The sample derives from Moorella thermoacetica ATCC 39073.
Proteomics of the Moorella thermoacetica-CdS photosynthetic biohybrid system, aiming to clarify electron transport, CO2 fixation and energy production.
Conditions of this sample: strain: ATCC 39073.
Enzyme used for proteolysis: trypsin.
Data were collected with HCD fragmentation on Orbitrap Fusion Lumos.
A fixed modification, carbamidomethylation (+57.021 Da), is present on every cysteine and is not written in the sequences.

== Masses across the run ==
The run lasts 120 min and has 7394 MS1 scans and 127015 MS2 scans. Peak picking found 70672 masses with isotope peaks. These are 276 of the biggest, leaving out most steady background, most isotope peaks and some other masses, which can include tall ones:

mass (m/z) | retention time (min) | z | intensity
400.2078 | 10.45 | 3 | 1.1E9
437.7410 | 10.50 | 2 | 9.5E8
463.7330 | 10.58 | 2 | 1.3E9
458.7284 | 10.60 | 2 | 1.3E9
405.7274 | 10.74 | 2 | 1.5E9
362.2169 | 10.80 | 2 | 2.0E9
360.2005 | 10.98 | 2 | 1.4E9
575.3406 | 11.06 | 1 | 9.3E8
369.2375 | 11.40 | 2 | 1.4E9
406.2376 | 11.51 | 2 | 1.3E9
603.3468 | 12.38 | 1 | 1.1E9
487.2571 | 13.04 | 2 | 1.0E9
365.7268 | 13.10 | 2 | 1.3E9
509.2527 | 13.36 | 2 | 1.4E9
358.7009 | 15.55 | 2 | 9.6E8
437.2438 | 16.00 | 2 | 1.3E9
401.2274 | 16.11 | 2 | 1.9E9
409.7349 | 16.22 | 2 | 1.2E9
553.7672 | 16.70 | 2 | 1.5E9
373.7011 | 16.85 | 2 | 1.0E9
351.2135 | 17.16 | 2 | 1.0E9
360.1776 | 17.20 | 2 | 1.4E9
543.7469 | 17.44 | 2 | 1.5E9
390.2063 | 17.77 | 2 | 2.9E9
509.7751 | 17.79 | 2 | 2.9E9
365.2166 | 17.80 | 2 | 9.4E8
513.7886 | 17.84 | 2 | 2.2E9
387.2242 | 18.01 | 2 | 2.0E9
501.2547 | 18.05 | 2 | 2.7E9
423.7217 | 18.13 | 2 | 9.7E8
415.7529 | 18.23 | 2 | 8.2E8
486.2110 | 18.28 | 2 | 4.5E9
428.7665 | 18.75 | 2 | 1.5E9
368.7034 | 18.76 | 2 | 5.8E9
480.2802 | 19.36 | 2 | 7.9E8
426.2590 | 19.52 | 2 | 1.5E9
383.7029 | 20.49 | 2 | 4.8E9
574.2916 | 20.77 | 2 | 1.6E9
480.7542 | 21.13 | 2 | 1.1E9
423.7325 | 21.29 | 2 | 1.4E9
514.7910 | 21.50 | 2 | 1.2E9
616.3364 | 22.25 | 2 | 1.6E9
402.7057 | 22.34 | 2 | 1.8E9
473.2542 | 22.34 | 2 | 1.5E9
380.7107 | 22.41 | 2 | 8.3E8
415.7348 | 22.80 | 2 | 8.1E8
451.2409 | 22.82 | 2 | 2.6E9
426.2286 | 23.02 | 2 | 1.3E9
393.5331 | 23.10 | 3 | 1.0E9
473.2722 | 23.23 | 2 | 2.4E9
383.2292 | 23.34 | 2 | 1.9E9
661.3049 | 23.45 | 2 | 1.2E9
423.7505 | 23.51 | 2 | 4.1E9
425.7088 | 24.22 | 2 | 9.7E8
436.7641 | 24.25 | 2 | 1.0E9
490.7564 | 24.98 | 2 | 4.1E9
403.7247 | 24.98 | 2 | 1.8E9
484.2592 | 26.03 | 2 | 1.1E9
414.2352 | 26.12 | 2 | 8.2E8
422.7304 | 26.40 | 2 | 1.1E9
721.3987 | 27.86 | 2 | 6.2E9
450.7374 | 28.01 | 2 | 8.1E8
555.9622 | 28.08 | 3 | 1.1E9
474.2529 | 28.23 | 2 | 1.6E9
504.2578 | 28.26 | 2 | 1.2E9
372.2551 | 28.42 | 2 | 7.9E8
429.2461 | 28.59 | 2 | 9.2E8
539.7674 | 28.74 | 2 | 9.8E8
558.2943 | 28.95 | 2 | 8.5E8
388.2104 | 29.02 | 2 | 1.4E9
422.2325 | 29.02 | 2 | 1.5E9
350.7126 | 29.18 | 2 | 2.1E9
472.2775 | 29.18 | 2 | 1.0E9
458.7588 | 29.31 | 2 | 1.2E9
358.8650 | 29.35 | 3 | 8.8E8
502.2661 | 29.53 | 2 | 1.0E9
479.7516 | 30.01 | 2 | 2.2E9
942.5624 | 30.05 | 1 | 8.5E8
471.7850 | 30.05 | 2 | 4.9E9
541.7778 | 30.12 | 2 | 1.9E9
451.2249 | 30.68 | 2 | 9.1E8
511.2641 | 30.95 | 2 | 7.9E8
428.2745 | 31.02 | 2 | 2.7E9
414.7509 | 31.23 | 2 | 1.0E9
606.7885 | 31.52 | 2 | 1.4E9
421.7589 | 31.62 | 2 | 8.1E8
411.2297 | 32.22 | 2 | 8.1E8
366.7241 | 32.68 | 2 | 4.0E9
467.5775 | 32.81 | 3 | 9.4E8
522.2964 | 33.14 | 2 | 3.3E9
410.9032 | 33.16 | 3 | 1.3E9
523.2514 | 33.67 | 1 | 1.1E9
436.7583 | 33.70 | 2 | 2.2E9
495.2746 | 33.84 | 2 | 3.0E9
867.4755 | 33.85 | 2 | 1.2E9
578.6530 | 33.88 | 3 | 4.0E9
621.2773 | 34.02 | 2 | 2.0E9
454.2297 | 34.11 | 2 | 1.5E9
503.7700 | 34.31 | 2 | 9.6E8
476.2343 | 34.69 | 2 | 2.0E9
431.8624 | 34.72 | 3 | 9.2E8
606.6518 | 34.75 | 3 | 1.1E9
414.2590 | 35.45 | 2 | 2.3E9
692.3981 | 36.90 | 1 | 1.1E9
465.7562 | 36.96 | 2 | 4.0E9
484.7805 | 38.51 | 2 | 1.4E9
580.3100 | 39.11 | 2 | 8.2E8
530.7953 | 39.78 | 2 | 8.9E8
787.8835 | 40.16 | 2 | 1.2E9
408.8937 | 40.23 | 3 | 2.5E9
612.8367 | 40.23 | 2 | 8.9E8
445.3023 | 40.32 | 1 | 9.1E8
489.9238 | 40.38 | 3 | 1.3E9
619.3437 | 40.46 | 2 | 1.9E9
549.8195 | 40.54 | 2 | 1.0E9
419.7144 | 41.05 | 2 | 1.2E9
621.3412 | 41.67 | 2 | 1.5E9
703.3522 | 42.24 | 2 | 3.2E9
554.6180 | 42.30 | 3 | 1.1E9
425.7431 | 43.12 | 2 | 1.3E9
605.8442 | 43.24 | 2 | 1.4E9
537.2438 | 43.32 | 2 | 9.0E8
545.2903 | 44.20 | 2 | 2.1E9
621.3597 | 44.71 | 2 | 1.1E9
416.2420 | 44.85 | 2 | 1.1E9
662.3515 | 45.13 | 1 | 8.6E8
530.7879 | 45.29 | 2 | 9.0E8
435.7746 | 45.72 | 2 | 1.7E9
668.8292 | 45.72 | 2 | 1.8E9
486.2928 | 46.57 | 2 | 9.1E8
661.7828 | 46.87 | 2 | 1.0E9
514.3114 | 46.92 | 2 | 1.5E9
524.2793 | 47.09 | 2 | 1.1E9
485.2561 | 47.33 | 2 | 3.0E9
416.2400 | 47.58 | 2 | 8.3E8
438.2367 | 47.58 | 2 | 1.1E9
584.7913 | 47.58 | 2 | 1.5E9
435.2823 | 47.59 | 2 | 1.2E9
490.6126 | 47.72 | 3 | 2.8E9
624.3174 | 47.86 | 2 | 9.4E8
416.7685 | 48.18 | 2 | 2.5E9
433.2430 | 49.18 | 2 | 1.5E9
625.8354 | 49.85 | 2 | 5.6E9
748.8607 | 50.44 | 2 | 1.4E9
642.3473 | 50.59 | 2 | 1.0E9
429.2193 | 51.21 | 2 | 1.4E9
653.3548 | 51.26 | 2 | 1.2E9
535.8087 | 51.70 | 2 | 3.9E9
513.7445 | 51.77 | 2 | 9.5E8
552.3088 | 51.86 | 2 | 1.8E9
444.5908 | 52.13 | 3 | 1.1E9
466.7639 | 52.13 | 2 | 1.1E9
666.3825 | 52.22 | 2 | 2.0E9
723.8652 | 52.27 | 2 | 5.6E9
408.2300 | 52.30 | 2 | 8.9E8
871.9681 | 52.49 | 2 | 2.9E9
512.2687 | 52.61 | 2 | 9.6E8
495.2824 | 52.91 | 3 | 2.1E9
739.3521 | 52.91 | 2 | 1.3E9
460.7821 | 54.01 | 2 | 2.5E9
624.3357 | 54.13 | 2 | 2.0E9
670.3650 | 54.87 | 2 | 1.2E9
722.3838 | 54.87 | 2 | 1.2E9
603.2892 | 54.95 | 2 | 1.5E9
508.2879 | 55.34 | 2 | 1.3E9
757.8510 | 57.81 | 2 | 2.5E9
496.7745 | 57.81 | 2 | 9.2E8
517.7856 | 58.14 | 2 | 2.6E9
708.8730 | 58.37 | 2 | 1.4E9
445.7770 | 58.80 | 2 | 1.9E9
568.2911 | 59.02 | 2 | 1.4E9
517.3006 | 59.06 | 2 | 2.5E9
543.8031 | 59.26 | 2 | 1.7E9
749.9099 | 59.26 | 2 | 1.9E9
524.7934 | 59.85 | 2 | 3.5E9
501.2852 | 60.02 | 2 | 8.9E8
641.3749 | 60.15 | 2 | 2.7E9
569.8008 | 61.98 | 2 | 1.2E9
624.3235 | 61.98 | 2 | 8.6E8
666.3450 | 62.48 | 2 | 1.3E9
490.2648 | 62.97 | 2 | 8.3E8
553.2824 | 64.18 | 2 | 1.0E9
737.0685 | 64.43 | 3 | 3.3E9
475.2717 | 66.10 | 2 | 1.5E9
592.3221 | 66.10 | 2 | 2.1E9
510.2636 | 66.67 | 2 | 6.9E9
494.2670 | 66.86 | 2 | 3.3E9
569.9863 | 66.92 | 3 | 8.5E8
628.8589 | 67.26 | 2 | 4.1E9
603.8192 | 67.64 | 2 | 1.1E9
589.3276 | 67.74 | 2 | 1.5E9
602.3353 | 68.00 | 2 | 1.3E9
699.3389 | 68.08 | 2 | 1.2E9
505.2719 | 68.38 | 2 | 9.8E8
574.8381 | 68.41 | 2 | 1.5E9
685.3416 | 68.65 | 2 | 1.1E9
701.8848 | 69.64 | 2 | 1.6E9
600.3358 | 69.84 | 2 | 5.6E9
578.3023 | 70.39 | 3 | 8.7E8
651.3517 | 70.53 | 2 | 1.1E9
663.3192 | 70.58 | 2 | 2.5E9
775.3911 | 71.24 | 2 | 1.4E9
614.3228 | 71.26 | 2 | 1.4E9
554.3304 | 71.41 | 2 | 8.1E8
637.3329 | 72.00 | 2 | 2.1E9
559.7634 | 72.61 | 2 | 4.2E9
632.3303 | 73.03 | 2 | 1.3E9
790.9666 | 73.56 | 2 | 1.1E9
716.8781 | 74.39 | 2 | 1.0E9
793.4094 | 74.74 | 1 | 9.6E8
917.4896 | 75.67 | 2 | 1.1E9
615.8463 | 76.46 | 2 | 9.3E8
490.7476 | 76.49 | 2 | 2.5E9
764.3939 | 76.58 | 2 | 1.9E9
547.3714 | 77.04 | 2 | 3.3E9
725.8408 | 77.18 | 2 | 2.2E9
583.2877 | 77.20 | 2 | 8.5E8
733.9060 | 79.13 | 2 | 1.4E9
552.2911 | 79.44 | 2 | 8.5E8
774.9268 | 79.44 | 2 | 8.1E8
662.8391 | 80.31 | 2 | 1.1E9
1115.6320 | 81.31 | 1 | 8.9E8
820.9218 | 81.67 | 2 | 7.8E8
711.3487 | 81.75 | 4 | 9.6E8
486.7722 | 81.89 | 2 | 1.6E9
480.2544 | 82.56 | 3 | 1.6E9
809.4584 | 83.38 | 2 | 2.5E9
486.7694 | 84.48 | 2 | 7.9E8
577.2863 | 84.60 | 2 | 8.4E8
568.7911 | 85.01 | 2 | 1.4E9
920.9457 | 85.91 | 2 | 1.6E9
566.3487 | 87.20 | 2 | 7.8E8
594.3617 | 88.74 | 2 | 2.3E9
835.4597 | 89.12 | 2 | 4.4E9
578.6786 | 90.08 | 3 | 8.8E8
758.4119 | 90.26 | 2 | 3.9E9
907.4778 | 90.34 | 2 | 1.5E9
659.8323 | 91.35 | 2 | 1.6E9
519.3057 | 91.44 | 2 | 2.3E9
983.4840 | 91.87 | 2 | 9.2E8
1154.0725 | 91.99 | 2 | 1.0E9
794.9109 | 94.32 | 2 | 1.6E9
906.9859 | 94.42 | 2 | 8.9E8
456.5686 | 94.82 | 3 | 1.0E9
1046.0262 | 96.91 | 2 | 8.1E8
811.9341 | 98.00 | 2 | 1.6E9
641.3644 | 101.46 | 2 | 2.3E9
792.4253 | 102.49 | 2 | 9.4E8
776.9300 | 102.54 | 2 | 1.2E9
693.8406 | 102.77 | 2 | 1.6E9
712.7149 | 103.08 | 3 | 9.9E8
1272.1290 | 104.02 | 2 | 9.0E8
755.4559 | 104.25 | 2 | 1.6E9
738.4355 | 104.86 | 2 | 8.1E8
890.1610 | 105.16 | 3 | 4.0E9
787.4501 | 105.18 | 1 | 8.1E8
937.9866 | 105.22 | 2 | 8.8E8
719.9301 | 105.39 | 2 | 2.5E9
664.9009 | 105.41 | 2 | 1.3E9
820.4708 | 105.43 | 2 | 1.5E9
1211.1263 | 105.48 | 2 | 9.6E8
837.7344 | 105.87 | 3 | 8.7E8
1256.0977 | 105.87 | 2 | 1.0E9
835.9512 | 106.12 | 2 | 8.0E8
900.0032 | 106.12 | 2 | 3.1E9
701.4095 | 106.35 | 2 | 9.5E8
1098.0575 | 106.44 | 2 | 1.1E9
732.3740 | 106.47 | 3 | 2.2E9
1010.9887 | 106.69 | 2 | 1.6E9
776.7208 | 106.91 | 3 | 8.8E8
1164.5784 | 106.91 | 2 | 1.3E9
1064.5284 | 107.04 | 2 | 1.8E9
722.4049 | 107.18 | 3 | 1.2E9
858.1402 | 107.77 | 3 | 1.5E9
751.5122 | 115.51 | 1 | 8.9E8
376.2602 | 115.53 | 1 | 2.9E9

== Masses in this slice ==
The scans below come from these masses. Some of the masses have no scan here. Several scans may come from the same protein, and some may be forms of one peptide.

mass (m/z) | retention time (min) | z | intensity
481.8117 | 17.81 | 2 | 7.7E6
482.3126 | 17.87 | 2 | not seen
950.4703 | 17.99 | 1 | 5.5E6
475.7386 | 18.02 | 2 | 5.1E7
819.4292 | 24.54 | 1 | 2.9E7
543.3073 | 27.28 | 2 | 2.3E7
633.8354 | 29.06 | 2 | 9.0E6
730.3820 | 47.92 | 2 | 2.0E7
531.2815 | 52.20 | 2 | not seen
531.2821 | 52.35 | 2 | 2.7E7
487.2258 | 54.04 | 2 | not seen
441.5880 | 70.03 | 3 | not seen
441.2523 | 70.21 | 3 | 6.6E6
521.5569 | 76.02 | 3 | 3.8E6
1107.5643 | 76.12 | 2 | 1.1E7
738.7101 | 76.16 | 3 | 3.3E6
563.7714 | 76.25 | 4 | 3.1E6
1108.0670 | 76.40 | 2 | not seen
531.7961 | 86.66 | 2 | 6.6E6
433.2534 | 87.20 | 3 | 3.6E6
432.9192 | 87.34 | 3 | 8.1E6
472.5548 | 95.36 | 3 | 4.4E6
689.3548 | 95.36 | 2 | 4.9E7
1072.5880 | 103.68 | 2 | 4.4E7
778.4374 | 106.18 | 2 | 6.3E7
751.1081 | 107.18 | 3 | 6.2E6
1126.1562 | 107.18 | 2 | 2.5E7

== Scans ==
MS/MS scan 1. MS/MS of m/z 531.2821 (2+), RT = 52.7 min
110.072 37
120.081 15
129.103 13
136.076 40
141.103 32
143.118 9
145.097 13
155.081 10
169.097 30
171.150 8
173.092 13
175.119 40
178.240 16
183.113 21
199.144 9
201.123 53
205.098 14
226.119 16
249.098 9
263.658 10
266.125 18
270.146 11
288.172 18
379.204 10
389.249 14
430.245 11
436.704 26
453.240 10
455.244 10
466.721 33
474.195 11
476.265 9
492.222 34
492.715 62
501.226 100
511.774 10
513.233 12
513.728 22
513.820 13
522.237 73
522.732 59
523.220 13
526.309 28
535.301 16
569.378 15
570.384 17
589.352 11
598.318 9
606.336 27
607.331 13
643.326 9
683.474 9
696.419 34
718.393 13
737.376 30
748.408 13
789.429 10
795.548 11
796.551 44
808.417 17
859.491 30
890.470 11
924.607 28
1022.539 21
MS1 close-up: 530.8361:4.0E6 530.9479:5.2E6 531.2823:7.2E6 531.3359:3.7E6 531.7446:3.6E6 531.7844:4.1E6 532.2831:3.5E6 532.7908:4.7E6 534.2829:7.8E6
Assignments: y1 = 175.119, y7 = 737.376, y6 = 606.336, y8 = 808.417, y5 = 535.301, F immonium = 120.081, a2 = 129.103, y9^2+ = 453.240
Potential peptides:
#1 VGPAMAAAFAR, high, 90%
Source protein: Homoserine kinase (thrB, Q2RIX1)
Another precursor seems to contribute: EVPATAYYGIHTLR/3 at m/z 530.95, with y3 = 389.249, y4 = 526.309, y6 = 696.419, y8 = 1022.539

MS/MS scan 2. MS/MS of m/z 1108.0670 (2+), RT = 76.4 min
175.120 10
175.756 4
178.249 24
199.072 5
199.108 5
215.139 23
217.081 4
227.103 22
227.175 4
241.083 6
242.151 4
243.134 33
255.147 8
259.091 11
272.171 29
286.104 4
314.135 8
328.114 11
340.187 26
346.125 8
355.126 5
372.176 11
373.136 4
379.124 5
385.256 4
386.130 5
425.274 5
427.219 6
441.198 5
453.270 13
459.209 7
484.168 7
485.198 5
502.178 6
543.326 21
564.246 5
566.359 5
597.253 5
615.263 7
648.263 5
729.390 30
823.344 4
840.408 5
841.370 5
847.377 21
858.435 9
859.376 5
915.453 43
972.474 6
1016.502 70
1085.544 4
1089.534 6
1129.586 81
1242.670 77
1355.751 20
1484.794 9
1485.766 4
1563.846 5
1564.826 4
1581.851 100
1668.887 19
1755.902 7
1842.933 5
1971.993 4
Assignments: y15 = 1581.851, y11 = 1129.586, y12 = 1242.670, y10 = 1016.502, y9 = 915.453, b2 = 243.134, y7 = 729.390, y2 = 272.171, internal PEI = 340.187, a2 = 215.139, internal PE = 227.103, y5 = 543.326, y13 = 1355.751, y16 = 1668.887, internal PEII = 453.270, internal EES-H2O = 328.114, b3 = 372.176, internal EE = 259.091, y1 = 175.120, y14 = 1484.794, y8 = 858.435, y2-NH3 = 255.147, internal SPE = 314.135, internal EES = 346.125, b4 = 459.209, y17 = 1755.902, b6-H2O = 615.263, internal SPEI = 427.219, internal EE-H2O = 241.083, b4-H2O = 441.198, y15-H2O = 1563.846, internal PEIII = 566.359, y18 = 1842.933, internal ES-H2O = 199.072, b8 = 859.376, internal PE-CO = 199.108, y19 = 1971.993, y15-NH3 = 1564.826, b10 = 1085.544, internal ES = 217.081, y3 = 385.256, internal GEGE = 373.136, internal II = 227.175
Potential peptides:
#1 IEESSSPEIIITGEGEGTIPR isolated at M+1, very high, 99%
Source protein: Homoserine kinase (thrB, Q2RIX1)

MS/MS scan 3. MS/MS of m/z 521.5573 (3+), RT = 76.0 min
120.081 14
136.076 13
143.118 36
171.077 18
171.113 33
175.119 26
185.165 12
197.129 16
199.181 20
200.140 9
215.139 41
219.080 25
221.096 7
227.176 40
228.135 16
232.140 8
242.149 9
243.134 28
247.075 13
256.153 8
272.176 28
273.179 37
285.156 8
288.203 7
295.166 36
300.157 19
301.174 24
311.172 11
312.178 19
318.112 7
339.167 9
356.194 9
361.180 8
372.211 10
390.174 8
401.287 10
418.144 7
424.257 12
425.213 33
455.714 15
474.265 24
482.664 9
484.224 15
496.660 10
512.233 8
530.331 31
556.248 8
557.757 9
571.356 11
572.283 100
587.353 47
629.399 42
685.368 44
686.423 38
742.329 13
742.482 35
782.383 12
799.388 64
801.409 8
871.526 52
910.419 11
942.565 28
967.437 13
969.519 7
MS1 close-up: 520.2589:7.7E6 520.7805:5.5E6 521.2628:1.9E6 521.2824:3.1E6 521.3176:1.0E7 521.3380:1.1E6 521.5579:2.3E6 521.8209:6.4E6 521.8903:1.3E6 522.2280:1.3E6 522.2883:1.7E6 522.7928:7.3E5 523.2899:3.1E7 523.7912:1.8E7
Assignments: y1 = 175.119, a2 = 219.080, y2 = 312.178, y8^2+ = 484.224, y7^2+ = 455.714, F immonium = 120.081, y5 = 742.329, y8 = 967.437, b2 = 247.075, y7 = 910.419, y9^2+ = 557.757, y4 = 556.248, b3 = 318.112
Potential peptides:
#1 DMAMFGPAWEDHR, high, 90%
Source protein: Metallophosphoesterase (Moth_0994, Q2RJT0)
Another precursor seems to contribute: AGLNLFSYR/2 at m/z 520.78, with b3 = 242.149, b4 = 356.194, y3 = 425.213, y4 = 572.283, y5 = 685.368, y8 = 969.519

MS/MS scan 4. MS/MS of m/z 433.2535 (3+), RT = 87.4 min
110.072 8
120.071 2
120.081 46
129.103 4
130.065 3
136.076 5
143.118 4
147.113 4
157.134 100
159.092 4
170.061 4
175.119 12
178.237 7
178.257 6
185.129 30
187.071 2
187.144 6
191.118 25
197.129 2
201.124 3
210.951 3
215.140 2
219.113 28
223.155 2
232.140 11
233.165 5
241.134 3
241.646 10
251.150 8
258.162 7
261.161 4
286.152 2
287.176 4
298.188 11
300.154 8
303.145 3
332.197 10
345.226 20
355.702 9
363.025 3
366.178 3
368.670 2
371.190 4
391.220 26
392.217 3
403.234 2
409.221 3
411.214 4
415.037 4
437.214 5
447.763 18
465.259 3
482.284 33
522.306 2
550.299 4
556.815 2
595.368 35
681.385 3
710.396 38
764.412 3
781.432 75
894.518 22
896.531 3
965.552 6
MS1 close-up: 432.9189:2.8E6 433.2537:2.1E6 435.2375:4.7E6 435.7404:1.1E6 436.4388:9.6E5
Assignments: a2 = 157.134, y7 = 781.432, F immonium = 120.081, y6 = 710.396, y5 = 595.368, y4 = 482.284, b2 = 185.129, internal FA = 219.113, y7^2+ = 391.220, internal FA-CO = 191.118, y8 = 894.518, y3 = 345.226, y8^2+ = 447.763, y1 = 175.119, y5^2+ = 298.188, y2 = 232.140, y4^2+ = 241.646, b3 = 332.197, y6^2+ = 355.702, H immonium = 110.072, internal LH = 251.150, internal IAD = 300.154, y9 = 965.552, internal ADLH = 437.214, internal LF-CO = 233.165, internal LF = 261.161, internal AIAD = 371.190, y7-NH3 = 764.412, internal DLH = 366.178, y4-NH3 = 465.259, internal LH-CO = 223.155, internal AD = 187.071, y10^2+ = 556.815, b4 = 403.234
Potential peptides:
#1 ALFAIADLHLGR isolated at M+1, very high, 99%
Source protein: Metallophosphoesterase (Moth_0994, Q2RJT0)

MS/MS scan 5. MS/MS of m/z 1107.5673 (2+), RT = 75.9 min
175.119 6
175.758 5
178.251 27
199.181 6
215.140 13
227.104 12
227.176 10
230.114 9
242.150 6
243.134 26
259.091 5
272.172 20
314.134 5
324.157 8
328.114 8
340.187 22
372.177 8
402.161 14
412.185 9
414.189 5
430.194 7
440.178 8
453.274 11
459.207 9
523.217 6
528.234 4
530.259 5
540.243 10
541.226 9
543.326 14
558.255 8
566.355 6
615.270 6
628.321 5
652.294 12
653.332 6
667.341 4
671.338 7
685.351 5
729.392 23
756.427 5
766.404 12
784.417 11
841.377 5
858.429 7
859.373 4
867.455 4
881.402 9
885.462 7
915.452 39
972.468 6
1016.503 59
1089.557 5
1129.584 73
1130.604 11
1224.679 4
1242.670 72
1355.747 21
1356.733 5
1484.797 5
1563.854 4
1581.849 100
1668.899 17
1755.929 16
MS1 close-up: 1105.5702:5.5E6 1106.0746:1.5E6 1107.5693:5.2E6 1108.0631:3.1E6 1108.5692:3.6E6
Assignments: y15 = 1581.849, y11 = 1129.584, y12 = 1242.670, y10 = 1016.503, y9 = 915.452, b2 = 243.134, y7 = 729.392, internal PEI = 340.187, y13 = 1355.747, y2 = 272.172, y16 = 1668.899, y17 = 1755.929, y5 = 543.326, a2 = 215.140, internal PE = 227.104, internal PEII = 453.274, internal II = 227.176, b4 = 459.207, b3 = 372.177, y8 = 858.429, y1 = 175.119, internal II-CO = 199.181, internal PEIII = 566.355, b6-H2O = 615.270, internal SPE = 314.134, internal EE = 259.091, y14 = 1484.797, b5-H2O = 528.234, y15-H2O = 1563.854, b8 = 859.373
Potential peptides:
#1 IEESSSPEIIITGEGEGTIPR, very high, 99%
Source protein: Homoserine kinase (thrB, Q2RIX1)

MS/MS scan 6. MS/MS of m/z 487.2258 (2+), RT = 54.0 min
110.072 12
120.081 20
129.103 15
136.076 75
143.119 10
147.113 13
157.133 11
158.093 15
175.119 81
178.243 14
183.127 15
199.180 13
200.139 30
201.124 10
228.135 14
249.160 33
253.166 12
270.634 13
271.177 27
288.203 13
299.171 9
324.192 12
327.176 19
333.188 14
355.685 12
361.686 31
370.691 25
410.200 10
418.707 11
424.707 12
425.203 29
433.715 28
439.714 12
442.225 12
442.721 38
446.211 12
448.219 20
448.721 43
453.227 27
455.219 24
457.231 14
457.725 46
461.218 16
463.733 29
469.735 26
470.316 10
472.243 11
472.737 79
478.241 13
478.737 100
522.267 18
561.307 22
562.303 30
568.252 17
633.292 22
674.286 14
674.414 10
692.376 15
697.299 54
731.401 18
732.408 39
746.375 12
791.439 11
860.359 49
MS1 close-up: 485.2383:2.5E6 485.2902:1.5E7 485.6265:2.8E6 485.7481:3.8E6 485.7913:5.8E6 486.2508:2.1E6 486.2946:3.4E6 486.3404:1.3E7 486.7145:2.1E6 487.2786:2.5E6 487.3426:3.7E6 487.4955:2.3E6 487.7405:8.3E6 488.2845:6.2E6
Assignments: y1 = 175.119, Y immonium = 136.076, y5 = 697.299, y6 = 860.359, a2 = 249.160, y3 = 453.227, F immonium = 120.081, y4 = 568.252, y1-NH3 = 158.093
Potential peptides:
#1 IYEDFMR, high, 90%
Source protein: Radical SAM (Moth_1387, Q2RIN9)

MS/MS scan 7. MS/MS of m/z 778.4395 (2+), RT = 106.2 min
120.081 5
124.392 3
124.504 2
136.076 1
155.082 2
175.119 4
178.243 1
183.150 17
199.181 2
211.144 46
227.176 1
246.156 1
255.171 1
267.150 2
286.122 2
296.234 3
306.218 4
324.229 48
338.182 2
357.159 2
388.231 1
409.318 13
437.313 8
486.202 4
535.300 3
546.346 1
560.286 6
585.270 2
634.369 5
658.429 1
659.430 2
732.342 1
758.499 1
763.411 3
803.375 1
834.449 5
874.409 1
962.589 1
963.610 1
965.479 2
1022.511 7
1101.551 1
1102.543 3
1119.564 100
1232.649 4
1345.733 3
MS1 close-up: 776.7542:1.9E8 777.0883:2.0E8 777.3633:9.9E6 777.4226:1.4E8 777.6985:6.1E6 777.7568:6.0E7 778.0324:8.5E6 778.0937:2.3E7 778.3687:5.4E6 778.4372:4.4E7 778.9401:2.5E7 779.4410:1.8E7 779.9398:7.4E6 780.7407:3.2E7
Assignments: y11 = 1119.564, b3 = 324.229, b2 = 211.144, a2 = 183.150, a4 = 409.318, b4 = 437.313, y10 = 1022.511, y11^2+ = 560.286, y6 = 634.369, F immonium = 120.081, y8 = 834.449, y12 = 1232.649, y1 = 175.119, b3-H2O = 306.218, internal PGMAE = 486.202, y13 = 1345.733, y5 = 535.300, a3 = 296.234, y7 = 763.411, y11-NH3 = 1102.543, internal PGMAEV = 585.270, internal PG = 155.082, internal PGM = 286.122, internal PGMA = 357.159, internal LI-CO = 199.181, y4 = 388.231, internal LI = 227.176, y11-H2O = 1101.551, y2 = 246.156
Potential peptides:
#1 LPLIPGMAEVFAAAR, very high, 99%
Source protein: Homoserine kinase (thrB, Q2RIX1)

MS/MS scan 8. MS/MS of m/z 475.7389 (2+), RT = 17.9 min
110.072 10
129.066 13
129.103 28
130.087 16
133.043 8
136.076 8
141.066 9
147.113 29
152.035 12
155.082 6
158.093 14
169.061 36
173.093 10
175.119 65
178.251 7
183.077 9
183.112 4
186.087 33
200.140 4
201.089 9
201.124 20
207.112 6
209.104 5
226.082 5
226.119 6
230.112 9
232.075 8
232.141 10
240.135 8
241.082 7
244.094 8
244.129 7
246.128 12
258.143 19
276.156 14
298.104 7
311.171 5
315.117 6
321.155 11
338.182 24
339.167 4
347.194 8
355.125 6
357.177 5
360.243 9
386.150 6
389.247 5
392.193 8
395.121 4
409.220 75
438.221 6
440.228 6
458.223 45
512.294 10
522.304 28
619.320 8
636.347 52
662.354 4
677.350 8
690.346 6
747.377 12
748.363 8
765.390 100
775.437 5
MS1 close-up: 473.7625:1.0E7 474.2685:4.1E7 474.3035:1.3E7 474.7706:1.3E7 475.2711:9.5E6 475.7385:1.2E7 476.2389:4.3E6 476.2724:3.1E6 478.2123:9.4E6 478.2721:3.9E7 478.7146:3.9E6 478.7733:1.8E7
Assignments: y6 = 765.390, y3 = 409.220, y1 = 175.119, y5 = 636.347, b2-NH3 = 169.061, b2 = 186.087, y4 = 522.304, y2 = 338.182, a2 = 158.093, y6-H2O = 747.377, y2-NH3 = 321.155, y5-NH3 = 619.320, Y immonium = 136.076, y6-NH3 = 748.363, internal EN = 244.094, y3-NH3 = 392.193, b3-NH3 = 298.104, y7-H2O^2+ = 438.221, internal ENI = 357.177, internal EN-H2O = 226.082, internal ENI-H2O = 339.167
Potential peptides:
#1 GQENIAYR, very high, 99%
Source protein: Homoserine kinase (thrB, Q2RIX1)

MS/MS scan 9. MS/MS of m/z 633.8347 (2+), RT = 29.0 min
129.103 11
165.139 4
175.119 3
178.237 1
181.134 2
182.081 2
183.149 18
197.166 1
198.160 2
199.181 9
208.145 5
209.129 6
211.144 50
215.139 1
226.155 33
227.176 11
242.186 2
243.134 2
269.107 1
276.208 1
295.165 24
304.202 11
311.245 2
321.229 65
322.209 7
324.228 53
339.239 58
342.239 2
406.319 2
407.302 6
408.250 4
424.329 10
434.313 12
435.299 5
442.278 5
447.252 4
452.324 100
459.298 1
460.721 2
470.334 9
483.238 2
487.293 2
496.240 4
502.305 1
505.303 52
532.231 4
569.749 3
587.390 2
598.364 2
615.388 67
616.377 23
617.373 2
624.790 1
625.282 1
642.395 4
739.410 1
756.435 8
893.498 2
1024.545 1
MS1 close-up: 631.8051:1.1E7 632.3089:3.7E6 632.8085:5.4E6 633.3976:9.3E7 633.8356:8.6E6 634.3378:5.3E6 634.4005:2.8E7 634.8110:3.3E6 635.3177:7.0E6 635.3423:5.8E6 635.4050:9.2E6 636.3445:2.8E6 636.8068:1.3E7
Assignments: y7 = 756.435, y4 = 442.278, y6 = 642.395, y8^2+ = 447.252, y1 = 175.119, y8 = 893.498, b2 = 243.134, a2 = 215.139, b5 = 625.282, y9 = 1024.545, y7-NH3 = 739.410
Potential peptides:
#1 LEMHNSIPVAR, high, 90%
Source protein: Homoserine kinase (thrB, Q2RIX1)

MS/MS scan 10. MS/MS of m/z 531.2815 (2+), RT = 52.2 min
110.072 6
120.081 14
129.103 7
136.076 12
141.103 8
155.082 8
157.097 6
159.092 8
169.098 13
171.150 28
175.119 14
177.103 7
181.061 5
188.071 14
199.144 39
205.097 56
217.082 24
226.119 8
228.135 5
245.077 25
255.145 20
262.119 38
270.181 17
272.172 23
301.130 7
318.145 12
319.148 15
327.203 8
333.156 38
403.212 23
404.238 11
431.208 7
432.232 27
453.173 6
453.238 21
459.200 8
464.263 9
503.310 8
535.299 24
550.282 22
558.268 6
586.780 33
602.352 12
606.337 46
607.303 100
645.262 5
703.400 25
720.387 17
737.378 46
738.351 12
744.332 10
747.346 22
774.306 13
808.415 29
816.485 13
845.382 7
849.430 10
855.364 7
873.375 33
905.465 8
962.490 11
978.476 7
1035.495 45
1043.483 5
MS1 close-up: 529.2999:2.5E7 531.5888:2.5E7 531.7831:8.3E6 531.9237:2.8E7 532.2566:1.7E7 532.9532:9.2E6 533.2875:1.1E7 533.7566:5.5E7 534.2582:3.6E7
Same precursor as scan 1. The peaks in common include scan 1's y1, y5, y6, y7, y8 and y9^2+.
Assignments: y7 = 737.378, y6 = 606.337, y8 = 808.415, y5 = 535.299, y9^2+ = 453.238, y1 = 175.119, F immonium = 120.081, y10 = 962.490, y4 = 464.263, y9 = 905.465, a2 = 129.103, b2 = 157.097
Potential peptides:
#1 VGPAMAAAFAR, very high, 99%
Source protein: Homoserine kinase (thrB, Q2RIX1)
Another precursor seems to contribute: VGTYHGEEIGFMPR/3 at m/z 531.59, with y2 = 272.172, y3 = 403.212, y4 = 550.282, b5 = 558.268, y5 = 607.303, y6 = 720.387, b7 = 744.332, y7 = 849.430, b8 = 873.375, y8 = 978.476, y9 = 1035.495, b10 = 1043.483

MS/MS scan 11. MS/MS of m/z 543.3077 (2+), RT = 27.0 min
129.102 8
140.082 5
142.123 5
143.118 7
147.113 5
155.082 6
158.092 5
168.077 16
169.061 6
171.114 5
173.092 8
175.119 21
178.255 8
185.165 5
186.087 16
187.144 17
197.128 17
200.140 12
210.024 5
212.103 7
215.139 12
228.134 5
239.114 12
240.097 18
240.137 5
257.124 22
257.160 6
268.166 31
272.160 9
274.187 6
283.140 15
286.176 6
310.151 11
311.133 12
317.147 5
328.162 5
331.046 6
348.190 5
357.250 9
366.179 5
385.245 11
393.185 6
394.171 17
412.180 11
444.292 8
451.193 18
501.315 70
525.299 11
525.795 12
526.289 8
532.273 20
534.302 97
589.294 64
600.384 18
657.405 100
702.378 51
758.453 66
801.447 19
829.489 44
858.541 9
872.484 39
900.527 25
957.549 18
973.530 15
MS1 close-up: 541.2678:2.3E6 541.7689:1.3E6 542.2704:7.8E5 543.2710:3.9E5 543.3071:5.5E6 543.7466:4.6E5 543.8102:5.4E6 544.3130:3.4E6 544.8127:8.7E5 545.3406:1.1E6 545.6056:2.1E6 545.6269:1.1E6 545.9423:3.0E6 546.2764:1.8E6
Assignments: prec-H2O^2+ = 534.302, y8 = 900.527, y9 = 957.549, b2-H2O = 168.077, b2 = 186.087, y2-H2O = 200.140, y1-H2O = 129.102, b2-NH3 = 169.061, a3 = 257.160, y1 = 147.113, a2 = 158.092
Potential peptides:
#1 QGVVVRNDAK, moderate, 80%
Source protein: Radical SAM (Moth_1387, Q2RIN9), if the peptide is right
Another precursor seems to contribute: ITAVLGPSGSGK/2 at m/z 543.81, with b2 = 215.139, b3 = 286.176, y4 = 348.190, b4 = 385.245, y6 = 532.273, y7 = 589.294, y8 = 702.378, y9 = 801.447, y10 = 872.484, y11 = 973.530

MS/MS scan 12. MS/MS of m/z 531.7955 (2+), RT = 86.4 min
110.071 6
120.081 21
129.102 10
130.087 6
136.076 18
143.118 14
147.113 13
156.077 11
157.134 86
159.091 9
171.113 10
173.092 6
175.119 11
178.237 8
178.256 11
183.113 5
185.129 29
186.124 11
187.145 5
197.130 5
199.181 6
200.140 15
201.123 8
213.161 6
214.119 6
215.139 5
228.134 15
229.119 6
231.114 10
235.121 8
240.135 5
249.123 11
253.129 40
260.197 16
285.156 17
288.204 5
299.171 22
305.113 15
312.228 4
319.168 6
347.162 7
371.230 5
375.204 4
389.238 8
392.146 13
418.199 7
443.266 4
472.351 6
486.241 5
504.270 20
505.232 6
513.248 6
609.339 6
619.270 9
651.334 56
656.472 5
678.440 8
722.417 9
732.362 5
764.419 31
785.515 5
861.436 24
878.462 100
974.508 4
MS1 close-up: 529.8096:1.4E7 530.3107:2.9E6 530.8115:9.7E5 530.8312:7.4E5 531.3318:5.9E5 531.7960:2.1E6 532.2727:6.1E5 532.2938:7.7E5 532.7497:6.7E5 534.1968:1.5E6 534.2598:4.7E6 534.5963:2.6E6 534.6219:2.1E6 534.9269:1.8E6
Assignments: y7 = 878.462, a2 = 157.134, y5 = 651.334, y6 = 764.419, b2 = 185.129, y7-NH3 = 861.436, b3 = 299.171, F immonium = 120.081, y4 = 504.270, y2 = 260.197, internal LN = 228.134, internal LN-CO = 200.140, internal FDE = 392.146, y1 = 147.113, y1-H2O = 129.102, y3 = 389.238, internal LFDE = 505.232, y1-NH3 = 130.087, y3-H2O = 371.230, internal NLF = 375.204
Potential peptides:
#1 ALNLFDELK, very high, 99%
Source protein: Homoserine kinase (thrB, Q2RIX1)

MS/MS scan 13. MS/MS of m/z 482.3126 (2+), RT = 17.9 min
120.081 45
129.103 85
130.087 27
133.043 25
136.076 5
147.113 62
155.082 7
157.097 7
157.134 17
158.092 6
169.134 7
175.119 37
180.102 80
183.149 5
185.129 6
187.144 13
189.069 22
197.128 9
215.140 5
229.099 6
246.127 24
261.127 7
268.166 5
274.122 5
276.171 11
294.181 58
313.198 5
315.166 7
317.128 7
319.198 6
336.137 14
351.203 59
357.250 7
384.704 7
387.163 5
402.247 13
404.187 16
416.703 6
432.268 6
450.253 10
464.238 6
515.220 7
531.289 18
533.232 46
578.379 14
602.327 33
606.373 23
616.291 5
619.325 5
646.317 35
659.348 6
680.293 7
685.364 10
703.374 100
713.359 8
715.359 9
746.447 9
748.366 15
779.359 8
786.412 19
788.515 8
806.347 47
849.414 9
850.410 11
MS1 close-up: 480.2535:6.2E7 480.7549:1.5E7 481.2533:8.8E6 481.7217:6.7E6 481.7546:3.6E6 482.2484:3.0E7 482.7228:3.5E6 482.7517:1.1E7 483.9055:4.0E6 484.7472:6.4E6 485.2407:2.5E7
Assignments: a2 = 129.103, y1 = 147.113, y1-NH3 = 130.087, b6 = 606.373, a6 = 578.379, y3 = 357.250, b2 = 157.097, b3 = 313.198
Potential peptides:
#1 VGRPPVPLK isolated at M+1, moderate, 65%
Source protein: Homoserine kinase (thrB, Q2RIX1), if the peptide is right

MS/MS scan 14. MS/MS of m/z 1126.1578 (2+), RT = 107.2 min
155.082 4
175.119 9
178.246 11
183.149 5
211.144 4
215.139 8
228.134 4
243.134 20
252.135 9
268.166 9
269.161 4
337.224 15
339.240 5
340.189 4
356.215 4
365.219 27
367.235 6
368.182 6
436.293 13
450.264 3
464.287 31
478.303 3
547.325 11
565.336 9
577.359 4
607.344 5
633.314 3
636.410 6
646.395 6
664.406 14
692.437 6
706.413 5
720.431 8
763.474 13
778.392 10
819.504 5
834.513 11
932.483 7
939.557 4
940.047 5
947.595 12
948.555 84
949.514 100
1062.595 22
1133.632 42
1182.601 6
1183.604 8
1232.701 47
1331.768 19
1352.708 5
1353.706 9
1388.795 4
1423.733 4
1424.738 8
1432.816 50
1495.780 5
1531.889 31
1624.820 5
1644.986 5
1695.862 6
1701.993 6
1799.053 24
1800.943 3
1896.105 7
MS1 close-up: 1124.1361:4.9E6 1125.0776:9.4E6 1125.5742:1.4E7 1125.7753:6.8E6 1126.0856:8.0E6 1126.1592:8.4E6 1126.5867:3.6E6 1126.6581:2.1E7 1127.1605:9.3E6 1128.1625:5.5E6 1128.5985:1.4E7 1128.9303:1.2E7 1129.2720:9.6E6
Assignments: y8 = 949.514, y18^2+ = 948.555, y13 = 1432.816, y11 = 1232.701, y10 = 1133.632, y14 = 1531.889, internal PPGLV = 464.287, internal LPPG = 365.219, y17 = 1799.053, y9 = 1062.595, b2 = 243.134, y12 = 1331.768, internal PPGLVT = 565.336, internal PGL = 268.166, y1 = 175.119, internal PPG = 252.135, b7 = 720.431, a2 = 215.139, y8-NH3 = 932.483, y18 = 1896.105, y16 = 1701.993, internal PGLV = 367.235, a7 = 692.437, internal LP-CO = 183.149, y18-NH3^2+ = 940.047, y15 = 1644.986, b8 = 819.504, b6 = 607.344, y18-H2O^2+ = 939.557, internal LP = 211.144, internal PG = 155.082, b3 = 356.215, internal ELP = 340.189
Potential peptides:
#1 LELPPGLVTVVAIPQFTLSTR, very high, 99%
Source protein: Homoserine kinase (thrB, Q2RIX1)

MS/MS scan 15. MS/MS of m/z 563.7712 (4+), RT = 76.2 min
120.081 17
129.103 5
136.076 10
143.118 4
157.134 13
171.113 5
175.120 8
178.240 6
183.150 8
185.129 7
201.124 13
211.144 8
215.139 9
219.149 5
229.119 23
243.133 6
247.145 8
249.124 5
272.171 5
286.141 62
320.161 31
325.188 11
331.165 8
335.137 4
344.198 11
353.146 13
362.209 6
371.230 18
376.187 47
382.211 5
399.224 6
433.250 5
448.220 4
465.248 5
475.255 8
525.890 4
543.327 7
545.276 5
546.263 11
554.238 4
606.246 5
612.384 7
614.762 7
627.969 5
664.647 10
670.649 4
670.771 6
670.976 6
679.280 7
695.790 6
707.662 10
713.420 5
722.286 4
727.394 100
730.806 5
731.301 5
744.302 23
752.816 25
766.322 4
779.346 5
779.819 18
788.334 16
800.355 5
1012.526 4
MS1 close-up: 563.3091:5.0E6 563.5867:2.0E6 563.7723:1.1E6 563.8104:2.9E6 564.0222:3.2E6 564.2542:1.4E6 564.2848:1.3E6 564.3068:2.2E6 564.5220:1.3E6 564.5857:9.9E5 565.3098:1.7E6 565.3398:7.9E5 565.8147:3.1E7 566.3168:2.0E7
Assignments: a2 = 215.139, y1 = 175.120, y5 = 543.327, b2 = 243.133, y2 = 272.171
Potential peptides:
#1 IEESSSPEIIITGEGEGTIPR, carrying a calcium ion in place of two protons (+37.947 Da) at an undetermined site, very low, 25%
Source protein: Homoserine kinase (thrB, Q2RIX1), if the peptide is right

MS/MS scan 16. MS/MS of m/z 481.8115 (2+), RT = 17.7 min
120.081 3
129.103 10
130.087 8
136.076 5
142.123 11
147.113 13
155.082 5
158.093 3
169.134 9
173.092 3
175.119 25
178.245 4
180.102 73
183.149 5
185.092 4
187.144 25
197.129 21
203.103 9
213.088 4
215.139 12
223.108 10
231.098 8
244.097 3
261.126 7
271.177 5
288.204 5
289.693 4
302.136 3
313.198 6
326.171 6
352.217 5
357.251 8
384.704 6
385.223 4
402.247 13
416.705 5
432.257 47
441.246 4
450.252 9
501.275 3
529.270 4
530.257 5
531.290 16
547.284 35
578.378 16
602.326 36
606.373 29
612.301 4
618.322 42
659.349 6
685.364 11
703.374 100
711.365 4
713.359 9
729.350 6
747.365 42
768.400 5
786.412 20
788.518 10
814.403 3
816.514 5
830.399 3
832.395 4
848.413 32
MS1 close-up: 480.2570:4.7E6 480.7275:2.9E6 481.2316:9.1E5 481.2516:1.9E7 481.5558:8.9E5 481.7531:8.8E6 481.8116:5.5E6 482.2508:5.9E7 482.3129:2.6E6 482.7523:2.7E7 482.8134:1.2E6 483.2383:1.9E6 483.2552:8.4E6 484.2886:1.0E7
Assignments: b6 = 606.373, a6 = 578.378, y1 = 147.113, a8 = 788.518, a2 = 129.103, y3 = 357.251, y1-NH3 = 130.087, b3 = 313.198, b7^2+ = 352.217, b8 = 816.514
Potential peptides:
#1 VGRPPVPLK, high, 90%
Source protein: Homoserine kinase (thrB, Q2RIX1)
Another precursor seems to contribute: LM(ox)TAENIR/2 at m/z 482.25, with y1 = 175.119, b2 = 261.126, y2 = 288.204, y3 = 402.247, y4 = 531.290, y5 = 602.326, y6 = 703.374

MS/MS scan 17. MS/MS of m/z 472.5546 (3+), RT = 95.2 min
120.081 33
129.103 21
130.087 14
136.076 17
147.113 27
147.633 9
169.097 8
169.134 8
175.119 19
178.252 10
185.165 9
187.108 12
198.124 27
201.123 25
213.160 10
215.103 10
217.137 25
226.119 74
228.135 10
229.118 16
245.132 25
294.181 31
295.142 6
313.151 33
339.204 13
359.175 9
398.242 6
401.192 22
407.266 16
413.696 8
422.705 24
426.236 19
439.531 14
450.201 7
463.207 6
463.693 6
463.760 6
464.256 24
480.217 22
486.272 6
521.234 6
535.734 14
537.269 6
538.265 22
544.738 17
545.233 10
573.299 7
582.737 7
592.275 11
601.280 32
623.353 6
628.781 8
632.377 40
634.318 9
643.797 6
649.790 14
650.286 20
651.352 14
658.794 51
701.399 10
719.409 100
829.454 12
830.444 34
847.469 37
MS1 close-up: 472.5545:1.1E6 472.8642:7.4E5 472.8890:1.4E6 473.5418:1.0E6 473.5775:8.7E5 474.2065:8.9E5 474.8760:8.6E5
Assignments: y11^2+ = 658.794, F immonium = 120.081, y10^2+ = 601.280, y10^3+ = 401.192, y8^2+ = 480.217, y11-NH3^2+ = 650.286, y1 = 175.119, y9^2+ = 544.738, y11^3+ = 439.531, y9-H2O^2+ = 535.734, y11-H2O^2+ = 649.790, a2 = 187.108, y10-H2O^2+ = 592.275, b2 = 215.103
Potential peptides:
#1 VDLEDAVFNISR plus a calcium ion in place of two protons (+37.947 Da), site not determined, very low, 25%
Source protein: Homoserine kinase (thrB, Q2RIX1), if the peptide is right

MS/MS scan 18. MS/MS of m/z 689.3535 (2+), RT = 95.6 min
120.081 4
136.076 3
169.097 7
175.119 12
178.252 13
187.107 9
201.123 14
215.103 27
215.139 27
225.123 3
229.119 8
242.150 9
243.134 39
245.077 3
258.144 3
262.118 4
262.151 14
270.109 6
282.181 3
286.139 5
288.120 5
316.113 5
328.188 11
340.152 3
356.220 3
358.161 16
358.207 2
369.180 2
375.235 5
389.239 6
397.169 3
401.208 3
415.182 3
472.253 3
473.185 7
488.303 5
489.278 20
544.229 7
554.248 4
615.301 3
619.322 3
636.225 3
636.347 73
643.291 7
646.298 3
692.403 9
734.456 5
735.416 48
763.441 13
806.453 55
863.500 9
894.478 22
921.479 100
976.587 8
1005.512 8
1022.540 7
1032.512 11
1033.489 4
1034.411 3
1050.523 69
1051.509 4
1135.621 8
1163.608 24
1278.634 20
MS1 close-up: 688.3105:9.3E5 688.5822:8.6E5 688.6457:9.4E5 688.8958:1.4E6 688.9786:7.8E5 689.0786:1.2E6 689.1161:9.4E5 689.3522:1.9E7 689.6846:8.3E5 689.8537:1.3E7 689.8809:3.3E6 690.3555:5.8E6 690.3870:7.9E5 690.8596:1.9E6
Assignments: y8 = 921.479, y5 = 636.347, y9 = 1050.523, y7 = 806.453, y6 = 735.416, b2 = 215.103, y10 = 1163.608, y4 = 489.278, y11 = 1278.634, internal DLE = 358.161, y2 = 262.151, internal IS = 201.123, y1 = 175.119, b3 = 328.188, y9-H2O = 1032.512, a2 = 187.107, internal DL = 229.119, b6 = 643.291, internal DLED = 473.185, internal DAV = 286.139, y3 = 375.235, internal EDA = 316.113, F immonium = 120.081, b5-H2O = 554.248, y9-NH3 = 1033.489, internal FN = 262.118, y5-NH3 = 619.322, a6 = 615.301, internal EDAV = 415.182, internal DLE-H2O = 340.152, y4-NH3 = 472.253, internal ED = 245.077, y3-NH3 = 358.207
Potential peptides:
#1 VDLEDAVFNISR, very high, 99%
Source protein: Homoserine kinase (thrB, Q2RIX1)
Another precursor seems to contribute: LELQMAGFVLEK/2 at m/z 689.38, with b2 = 243.134, b3 = 356.220, y3 = 389.239, y6 = 692.403, y7 = 763.441, y8 = 894.478, y9 = 1022.540, y10 = 1135.621

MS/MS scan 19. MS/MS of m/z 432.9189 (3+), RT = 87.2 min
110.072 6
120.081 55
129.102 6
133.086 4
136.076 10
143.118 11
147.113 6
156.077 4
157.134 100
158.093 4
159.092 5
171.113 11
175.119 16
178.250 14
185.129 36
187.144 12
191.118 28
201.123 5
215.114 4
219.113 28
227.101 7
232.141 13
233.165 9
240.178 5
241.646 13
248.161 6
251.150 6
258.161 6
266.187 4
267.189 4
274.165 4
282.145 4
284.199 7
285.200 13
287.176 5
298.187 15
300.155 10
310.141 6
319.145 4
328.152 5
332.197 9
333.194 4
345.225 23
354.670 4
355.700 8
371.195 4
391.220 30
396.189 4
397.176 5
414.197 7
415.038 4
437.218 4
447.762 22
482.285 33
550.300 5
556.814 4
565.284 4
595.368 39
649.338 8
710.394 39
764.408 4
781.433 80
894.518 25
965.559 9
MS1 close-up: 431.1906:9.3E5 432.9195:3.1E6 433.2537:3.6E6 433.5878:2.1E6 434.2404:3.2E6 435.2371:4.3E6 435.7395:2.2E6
Assignments: a2 = 157.134, y7 = 781.433, F immonium = 120.081, y5 = 595.368, y6 = 710.394, b2 = 185.129, y4 = 482.285, y7^2+ = 391.220, internal FA-CO = 191.118, internal FA = 219.113, y8 = 894.518, y3 = 345.225, y8^2+ = 447.762, y1 = 175.119, y5^2+ = 298.187, y4^2+ = 241.646, y2 = 232.141, internal LG = 171.113, internal LG-CO = 143.118, internal IAD = 300.155, b3 = 332.197, y9 = 965.559, y6^2+ = 355.700, internal LH = 251.150, H immonium = 110.072, y1-NH3 = 158.093, y7-NH3 = 764.408, internal ADLH = 437.218, y2-NH3 = 215.114, internal AIAD = 371.195, y10^2+ = 556.814
Potential peptides:
#1 ALFAIADLHLGR, very high, 99%
Source protein: Metallophosphoesterase (Moth_0994, Q2RJT0)

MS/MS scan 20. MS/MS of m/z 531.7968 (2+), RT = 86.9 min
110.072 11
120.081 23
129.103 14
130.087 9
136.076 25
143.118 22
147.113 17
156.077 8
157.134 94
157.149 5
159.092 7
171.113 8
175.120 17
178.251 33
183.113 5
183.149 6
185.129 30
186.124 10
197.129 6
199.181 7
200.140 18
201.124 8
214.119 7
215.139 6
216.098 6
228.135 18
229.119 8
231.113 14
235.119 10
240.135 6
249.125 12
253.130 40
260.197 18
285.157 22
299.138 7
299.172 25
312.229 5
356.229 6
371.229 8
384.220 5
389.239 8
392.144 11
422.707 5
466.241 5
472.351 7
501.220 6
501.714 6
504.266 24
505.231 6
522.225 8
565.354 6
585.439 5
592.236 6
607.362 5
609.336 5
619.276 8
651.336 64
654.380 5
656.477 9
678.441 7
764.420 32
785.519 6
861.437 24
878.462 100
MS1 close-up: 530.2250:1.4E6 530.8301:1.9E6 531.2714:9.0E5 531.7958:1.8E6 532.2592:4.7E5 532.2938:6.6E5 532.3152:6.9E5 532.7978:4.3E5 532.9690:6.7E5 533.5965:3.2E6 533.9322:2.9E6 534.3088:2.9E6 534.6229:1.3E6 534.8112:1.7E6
The same precursor as scan 12. Shared peaks include scan 12's b3, y1, y2, y3, y4, y5, y6 and y7.
Assignments: y7 = 878.462, a2 = 157.134, y5 = 651.336, y6 = 764.420, b2 = 185.129, b3 = 299.172, y7-NH3 = 861.437, y4 = 504.266, F immonium = 120.081, internal LN = 228.135, internal LN-CO = 200.140, y2 = 260.197, y1 = 147.113, y1-H2O = 129.103, internal FDE = 392.144, y1-NH3 = 130.087, y3-H2O = 371.229, y3 = 389.239, internal LFDE = 505.231
Potential peptides:
#1 ALNLFDELK, very high, 99%
Source protein: Homoserine kinase (thrB, Q2RIX1)

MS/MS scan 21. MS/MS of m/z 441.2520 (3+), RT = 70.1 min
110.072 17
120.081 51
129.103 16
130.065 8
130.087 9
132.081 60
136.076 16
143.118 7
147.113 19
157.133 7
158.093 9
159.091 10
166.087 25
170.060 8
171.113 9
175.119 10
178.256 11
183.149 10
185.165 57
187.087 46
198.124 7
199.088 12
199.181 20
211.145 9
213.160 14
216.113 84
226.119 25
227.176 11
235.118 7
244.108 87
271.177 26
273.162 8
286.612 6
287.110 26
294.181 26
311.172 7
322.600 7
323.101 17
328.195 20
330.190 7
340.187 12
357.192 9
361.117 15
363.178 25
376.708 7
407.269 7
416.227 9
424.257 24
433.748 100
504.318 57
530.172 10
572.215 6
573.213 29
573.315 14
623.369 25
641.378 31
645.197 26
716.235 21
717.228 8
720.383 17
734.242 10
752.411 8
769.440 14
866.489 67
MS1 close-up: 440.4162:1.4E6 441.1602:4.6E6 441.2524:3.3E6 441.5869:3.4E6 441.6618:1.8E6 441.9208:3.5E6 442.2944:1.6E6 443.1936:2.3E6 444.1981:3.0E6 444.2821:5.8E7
Assignments: y7^2+ = 433.748, b2 = 244.108, a2 = 216.113, y7 = 866.489, internal LV-CO = 185.165, y4 = 504.318, F immonium = 120.081, y5 = 641.378, y2 = 294.181, internal PQH = 363.178, internal PQ = 226.119, y1 = 147.113, internal PQHPLF = 720.383, H immonium = 110.072, y1-H2O = 129.103, internal LV = 213.160, y6 = 769.440, internal PQHPL = 573.315, W immonium = 159.091, internal PL-CO = 183.149, y1-NH3 = 130.087, internal PL = 211.145, b3 = 357.192, y6-NH3 = 752.411, y3 = 407.269, internal PQ-CO = 198.124, internal HP = 235.118, y6-NH3^2+ = 376.708
Potential peptides:
#1 GWLVPQHPLFK, very high, 99%
Source protein: Metallophosphoesterase (Moth_0994, Q2RJT0)

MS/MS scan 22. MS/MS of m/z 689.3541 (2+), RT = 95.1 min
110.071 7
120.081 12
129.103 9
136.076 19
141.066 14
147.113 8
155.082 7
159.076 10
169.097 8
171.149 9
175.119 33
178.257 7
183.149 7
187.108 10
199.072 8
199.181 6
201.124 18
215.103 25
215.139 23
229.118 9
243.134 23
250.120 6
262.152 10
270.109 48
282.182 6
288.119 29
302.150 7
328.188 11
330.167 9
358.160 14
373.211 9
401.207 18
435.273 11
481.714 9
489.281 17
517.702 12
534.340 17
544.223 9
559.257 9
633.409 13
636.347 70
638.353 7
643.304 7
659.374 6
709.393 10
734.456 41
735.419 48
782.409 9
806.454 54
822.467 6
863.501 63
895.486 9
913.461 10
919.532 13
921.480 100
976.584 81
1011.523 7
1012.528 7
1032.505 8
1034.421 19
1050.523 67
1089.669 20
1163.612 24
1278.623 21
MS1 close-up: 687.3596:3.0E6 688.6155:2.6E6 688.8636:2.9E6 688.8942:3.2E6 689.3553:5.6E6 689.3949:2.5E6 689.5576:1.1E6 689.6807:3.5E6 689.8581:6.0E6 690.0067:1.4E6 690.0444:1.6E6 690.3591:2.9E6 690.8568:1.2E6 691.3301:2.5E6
Same precursor as scan 18. Shared peaks include that scan's y4, y5, y6, y7, y8, y9, y10 and y11.
Assignments: y8 = 921.480, y5 = 636.347, y9 = 1050.523, y7 = 806.454, y6 = 735.419, y1 = 175.119, b2 = 215.103, y10 = 1163.612, internal LE = 243.134, internal LE-CO = 215.139, y11 = 1278.623, internal IS = 201.124, y4 = 489.281, internal DLE = 358.160, F immonium = 120.081, b3 = 328.188, a2 = 187.108, y2 = 262.152, internal DL = 229.118, y9-H2O = 1032.505
Potential peptides:
#1 VDLEDAVFNISR, very high, 99%
Source protein: Homoserine kinase (thrB, Q2RIX1)
Another precursor seems to contribute: ASEILETVVFIR/2 at m/z 688.89, with b2 = 159.076, b3 = 288.119, b4 = 401.207, y3 = 435.273, y4 = 534.340, y5 = 633.409, y6 = 734.456, y7 = 863.501, y8 = 976.584, y9 = 1089.669

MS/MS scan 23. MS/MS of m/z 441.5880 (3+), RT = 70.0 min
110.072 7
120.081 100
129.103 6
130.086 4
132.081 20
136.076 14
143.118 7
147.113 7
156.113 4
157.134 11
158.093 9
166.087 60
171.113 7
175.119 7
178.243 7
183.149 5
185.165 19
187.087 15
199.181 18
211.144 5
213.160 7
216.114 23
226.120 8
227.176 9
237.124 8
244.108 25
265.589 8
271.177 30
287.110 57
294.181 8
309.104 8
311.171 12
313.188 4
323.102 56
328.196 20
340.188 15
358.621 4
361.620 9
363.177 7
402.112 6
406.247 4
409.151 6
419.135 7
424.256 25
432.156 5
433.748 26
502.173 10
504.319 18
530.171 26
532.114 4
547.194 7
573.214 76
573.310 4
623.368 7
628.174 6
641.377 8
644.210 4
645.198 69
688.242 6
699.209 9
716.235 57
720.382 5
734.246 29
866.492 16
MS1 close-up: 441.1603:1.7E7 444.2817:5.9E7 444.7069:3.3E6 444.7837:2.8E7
Assignments: F immonium = 120.081, y7^2+ = 433.748, b2 = 244.108, a2 = 216.114, y4 = 504.319, y7 = 866.492, y5 = 641.377, y2 = 294.181, internal PQH = 363.177, y1 = 147.113, H immonium = 110.072, y1-H2O = 129.103, internal PQHPLF = 720.382, y1-NH3 = 130.086
Potential peptides:
#1 GWLVPQHPLFK isolated at M+1, high, 90%
Source protein: Metallophosphoesterase (Moth_0994, Q2RJT0)

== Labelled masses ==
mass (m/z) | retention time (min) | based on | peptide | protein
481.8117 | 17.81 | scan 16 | VGRPPVPLK | thrB
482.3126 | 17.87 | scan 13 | VGRPPVPLK isolated at M+1 (uncertain) | thrB, if the peptide is right
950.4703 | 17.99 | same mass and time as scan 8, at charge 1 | GQENIAYR | thrB
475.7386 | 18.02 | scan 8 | GQENIAYR | thrB
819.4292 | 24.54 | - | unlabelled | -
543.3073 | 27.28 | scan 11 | QGVVVRNDAK (uncertain) | Radical SAM (Q2RIN9), if the peptide is right
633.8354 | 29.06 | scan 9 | LEMHNSIPVAR | thrB
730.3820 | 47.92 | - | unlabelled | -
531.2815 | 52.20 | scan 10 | VGPAMAAAFAR | thrB
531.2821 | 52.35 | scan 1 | VGPAMAAAFAR | thrB
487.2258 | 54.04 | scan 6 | IYEDFMR | Radical SAM (Q2RIN9)
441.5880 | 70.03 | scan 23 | GWLVPQHPLFK isolated at M+1 | Metallophosphoesterase (Q2RJT0)
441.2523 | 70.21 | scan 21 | GWLVPQHPLFK | Metallophosphoesterase (Q2RJT0)
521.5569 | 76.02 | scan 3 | DMAMFGPAWEDHR | Metallophosphoesterase (Q2RJT0)
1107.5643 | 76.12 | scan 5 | IEESSSPEIIITGEGEGTIPR | thrB
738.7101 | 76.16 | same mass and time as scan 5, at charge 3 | IEESSSPEIIITGEGEGTIPR | thrB
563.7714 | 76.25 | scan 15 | IEESSSPEIIITGEGEGTIPR with a calcium ion in place of two protons (+37.947 Da); the site is not settled (only a guess) | thrB, if the peptide is right
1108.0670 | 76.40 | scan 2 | IEESSSPEIIITGEGEGTIPR isolated at M+1 | thrB
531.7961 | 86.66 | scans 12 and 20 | ALNLFDELK | thrB
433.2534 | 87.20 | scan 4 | ALFAIADLHLGR isolated at M+1 | Metallophosphoesterase (Q2RJT0)
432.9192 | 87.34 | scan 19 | ALFAIADLHLGR | Metallophosphoesterase (Q2RJT0)
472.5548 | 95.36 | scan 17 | VDLEDAVFNISR + a calcium ion in place of two protons (+37.947 Da) (site open) (only a guess) | thrB, if the peptide is right
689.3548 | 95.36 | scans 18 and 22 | VDLEDAVFNISR | thrB
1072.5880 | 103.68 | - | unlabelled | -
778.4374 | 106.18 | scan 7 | LPLIPGMAEVFAAAR | thrB
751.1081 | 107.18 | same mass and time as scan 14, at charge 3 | LELPPGLVTVVAIPQFTLSTR | thrB
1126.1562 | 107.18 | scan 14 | LELPPGLVTVVAIPQFTLSTR | thrB

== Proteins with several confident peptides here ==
- Scans 1, 2, 5, 7, 8, 9, 10, 12, 14, 16, 18, 20 and 22: 9 peptides of Homoserine kinase (thrB, Q2RIX1). These scans cover residues 23-60, 69-88, 154-174, 184-195, 225-239 and 266-276 of its 296 residues. Scans 13, 15 and 17 may belong here too.
- Scans 3, 4, 19, 21 and 23: 3 peptides of Metallophosphoesterase (Moth_0994, Q2RJT0). These scans cover residues 30-54 and 144-154 of its 253 residues.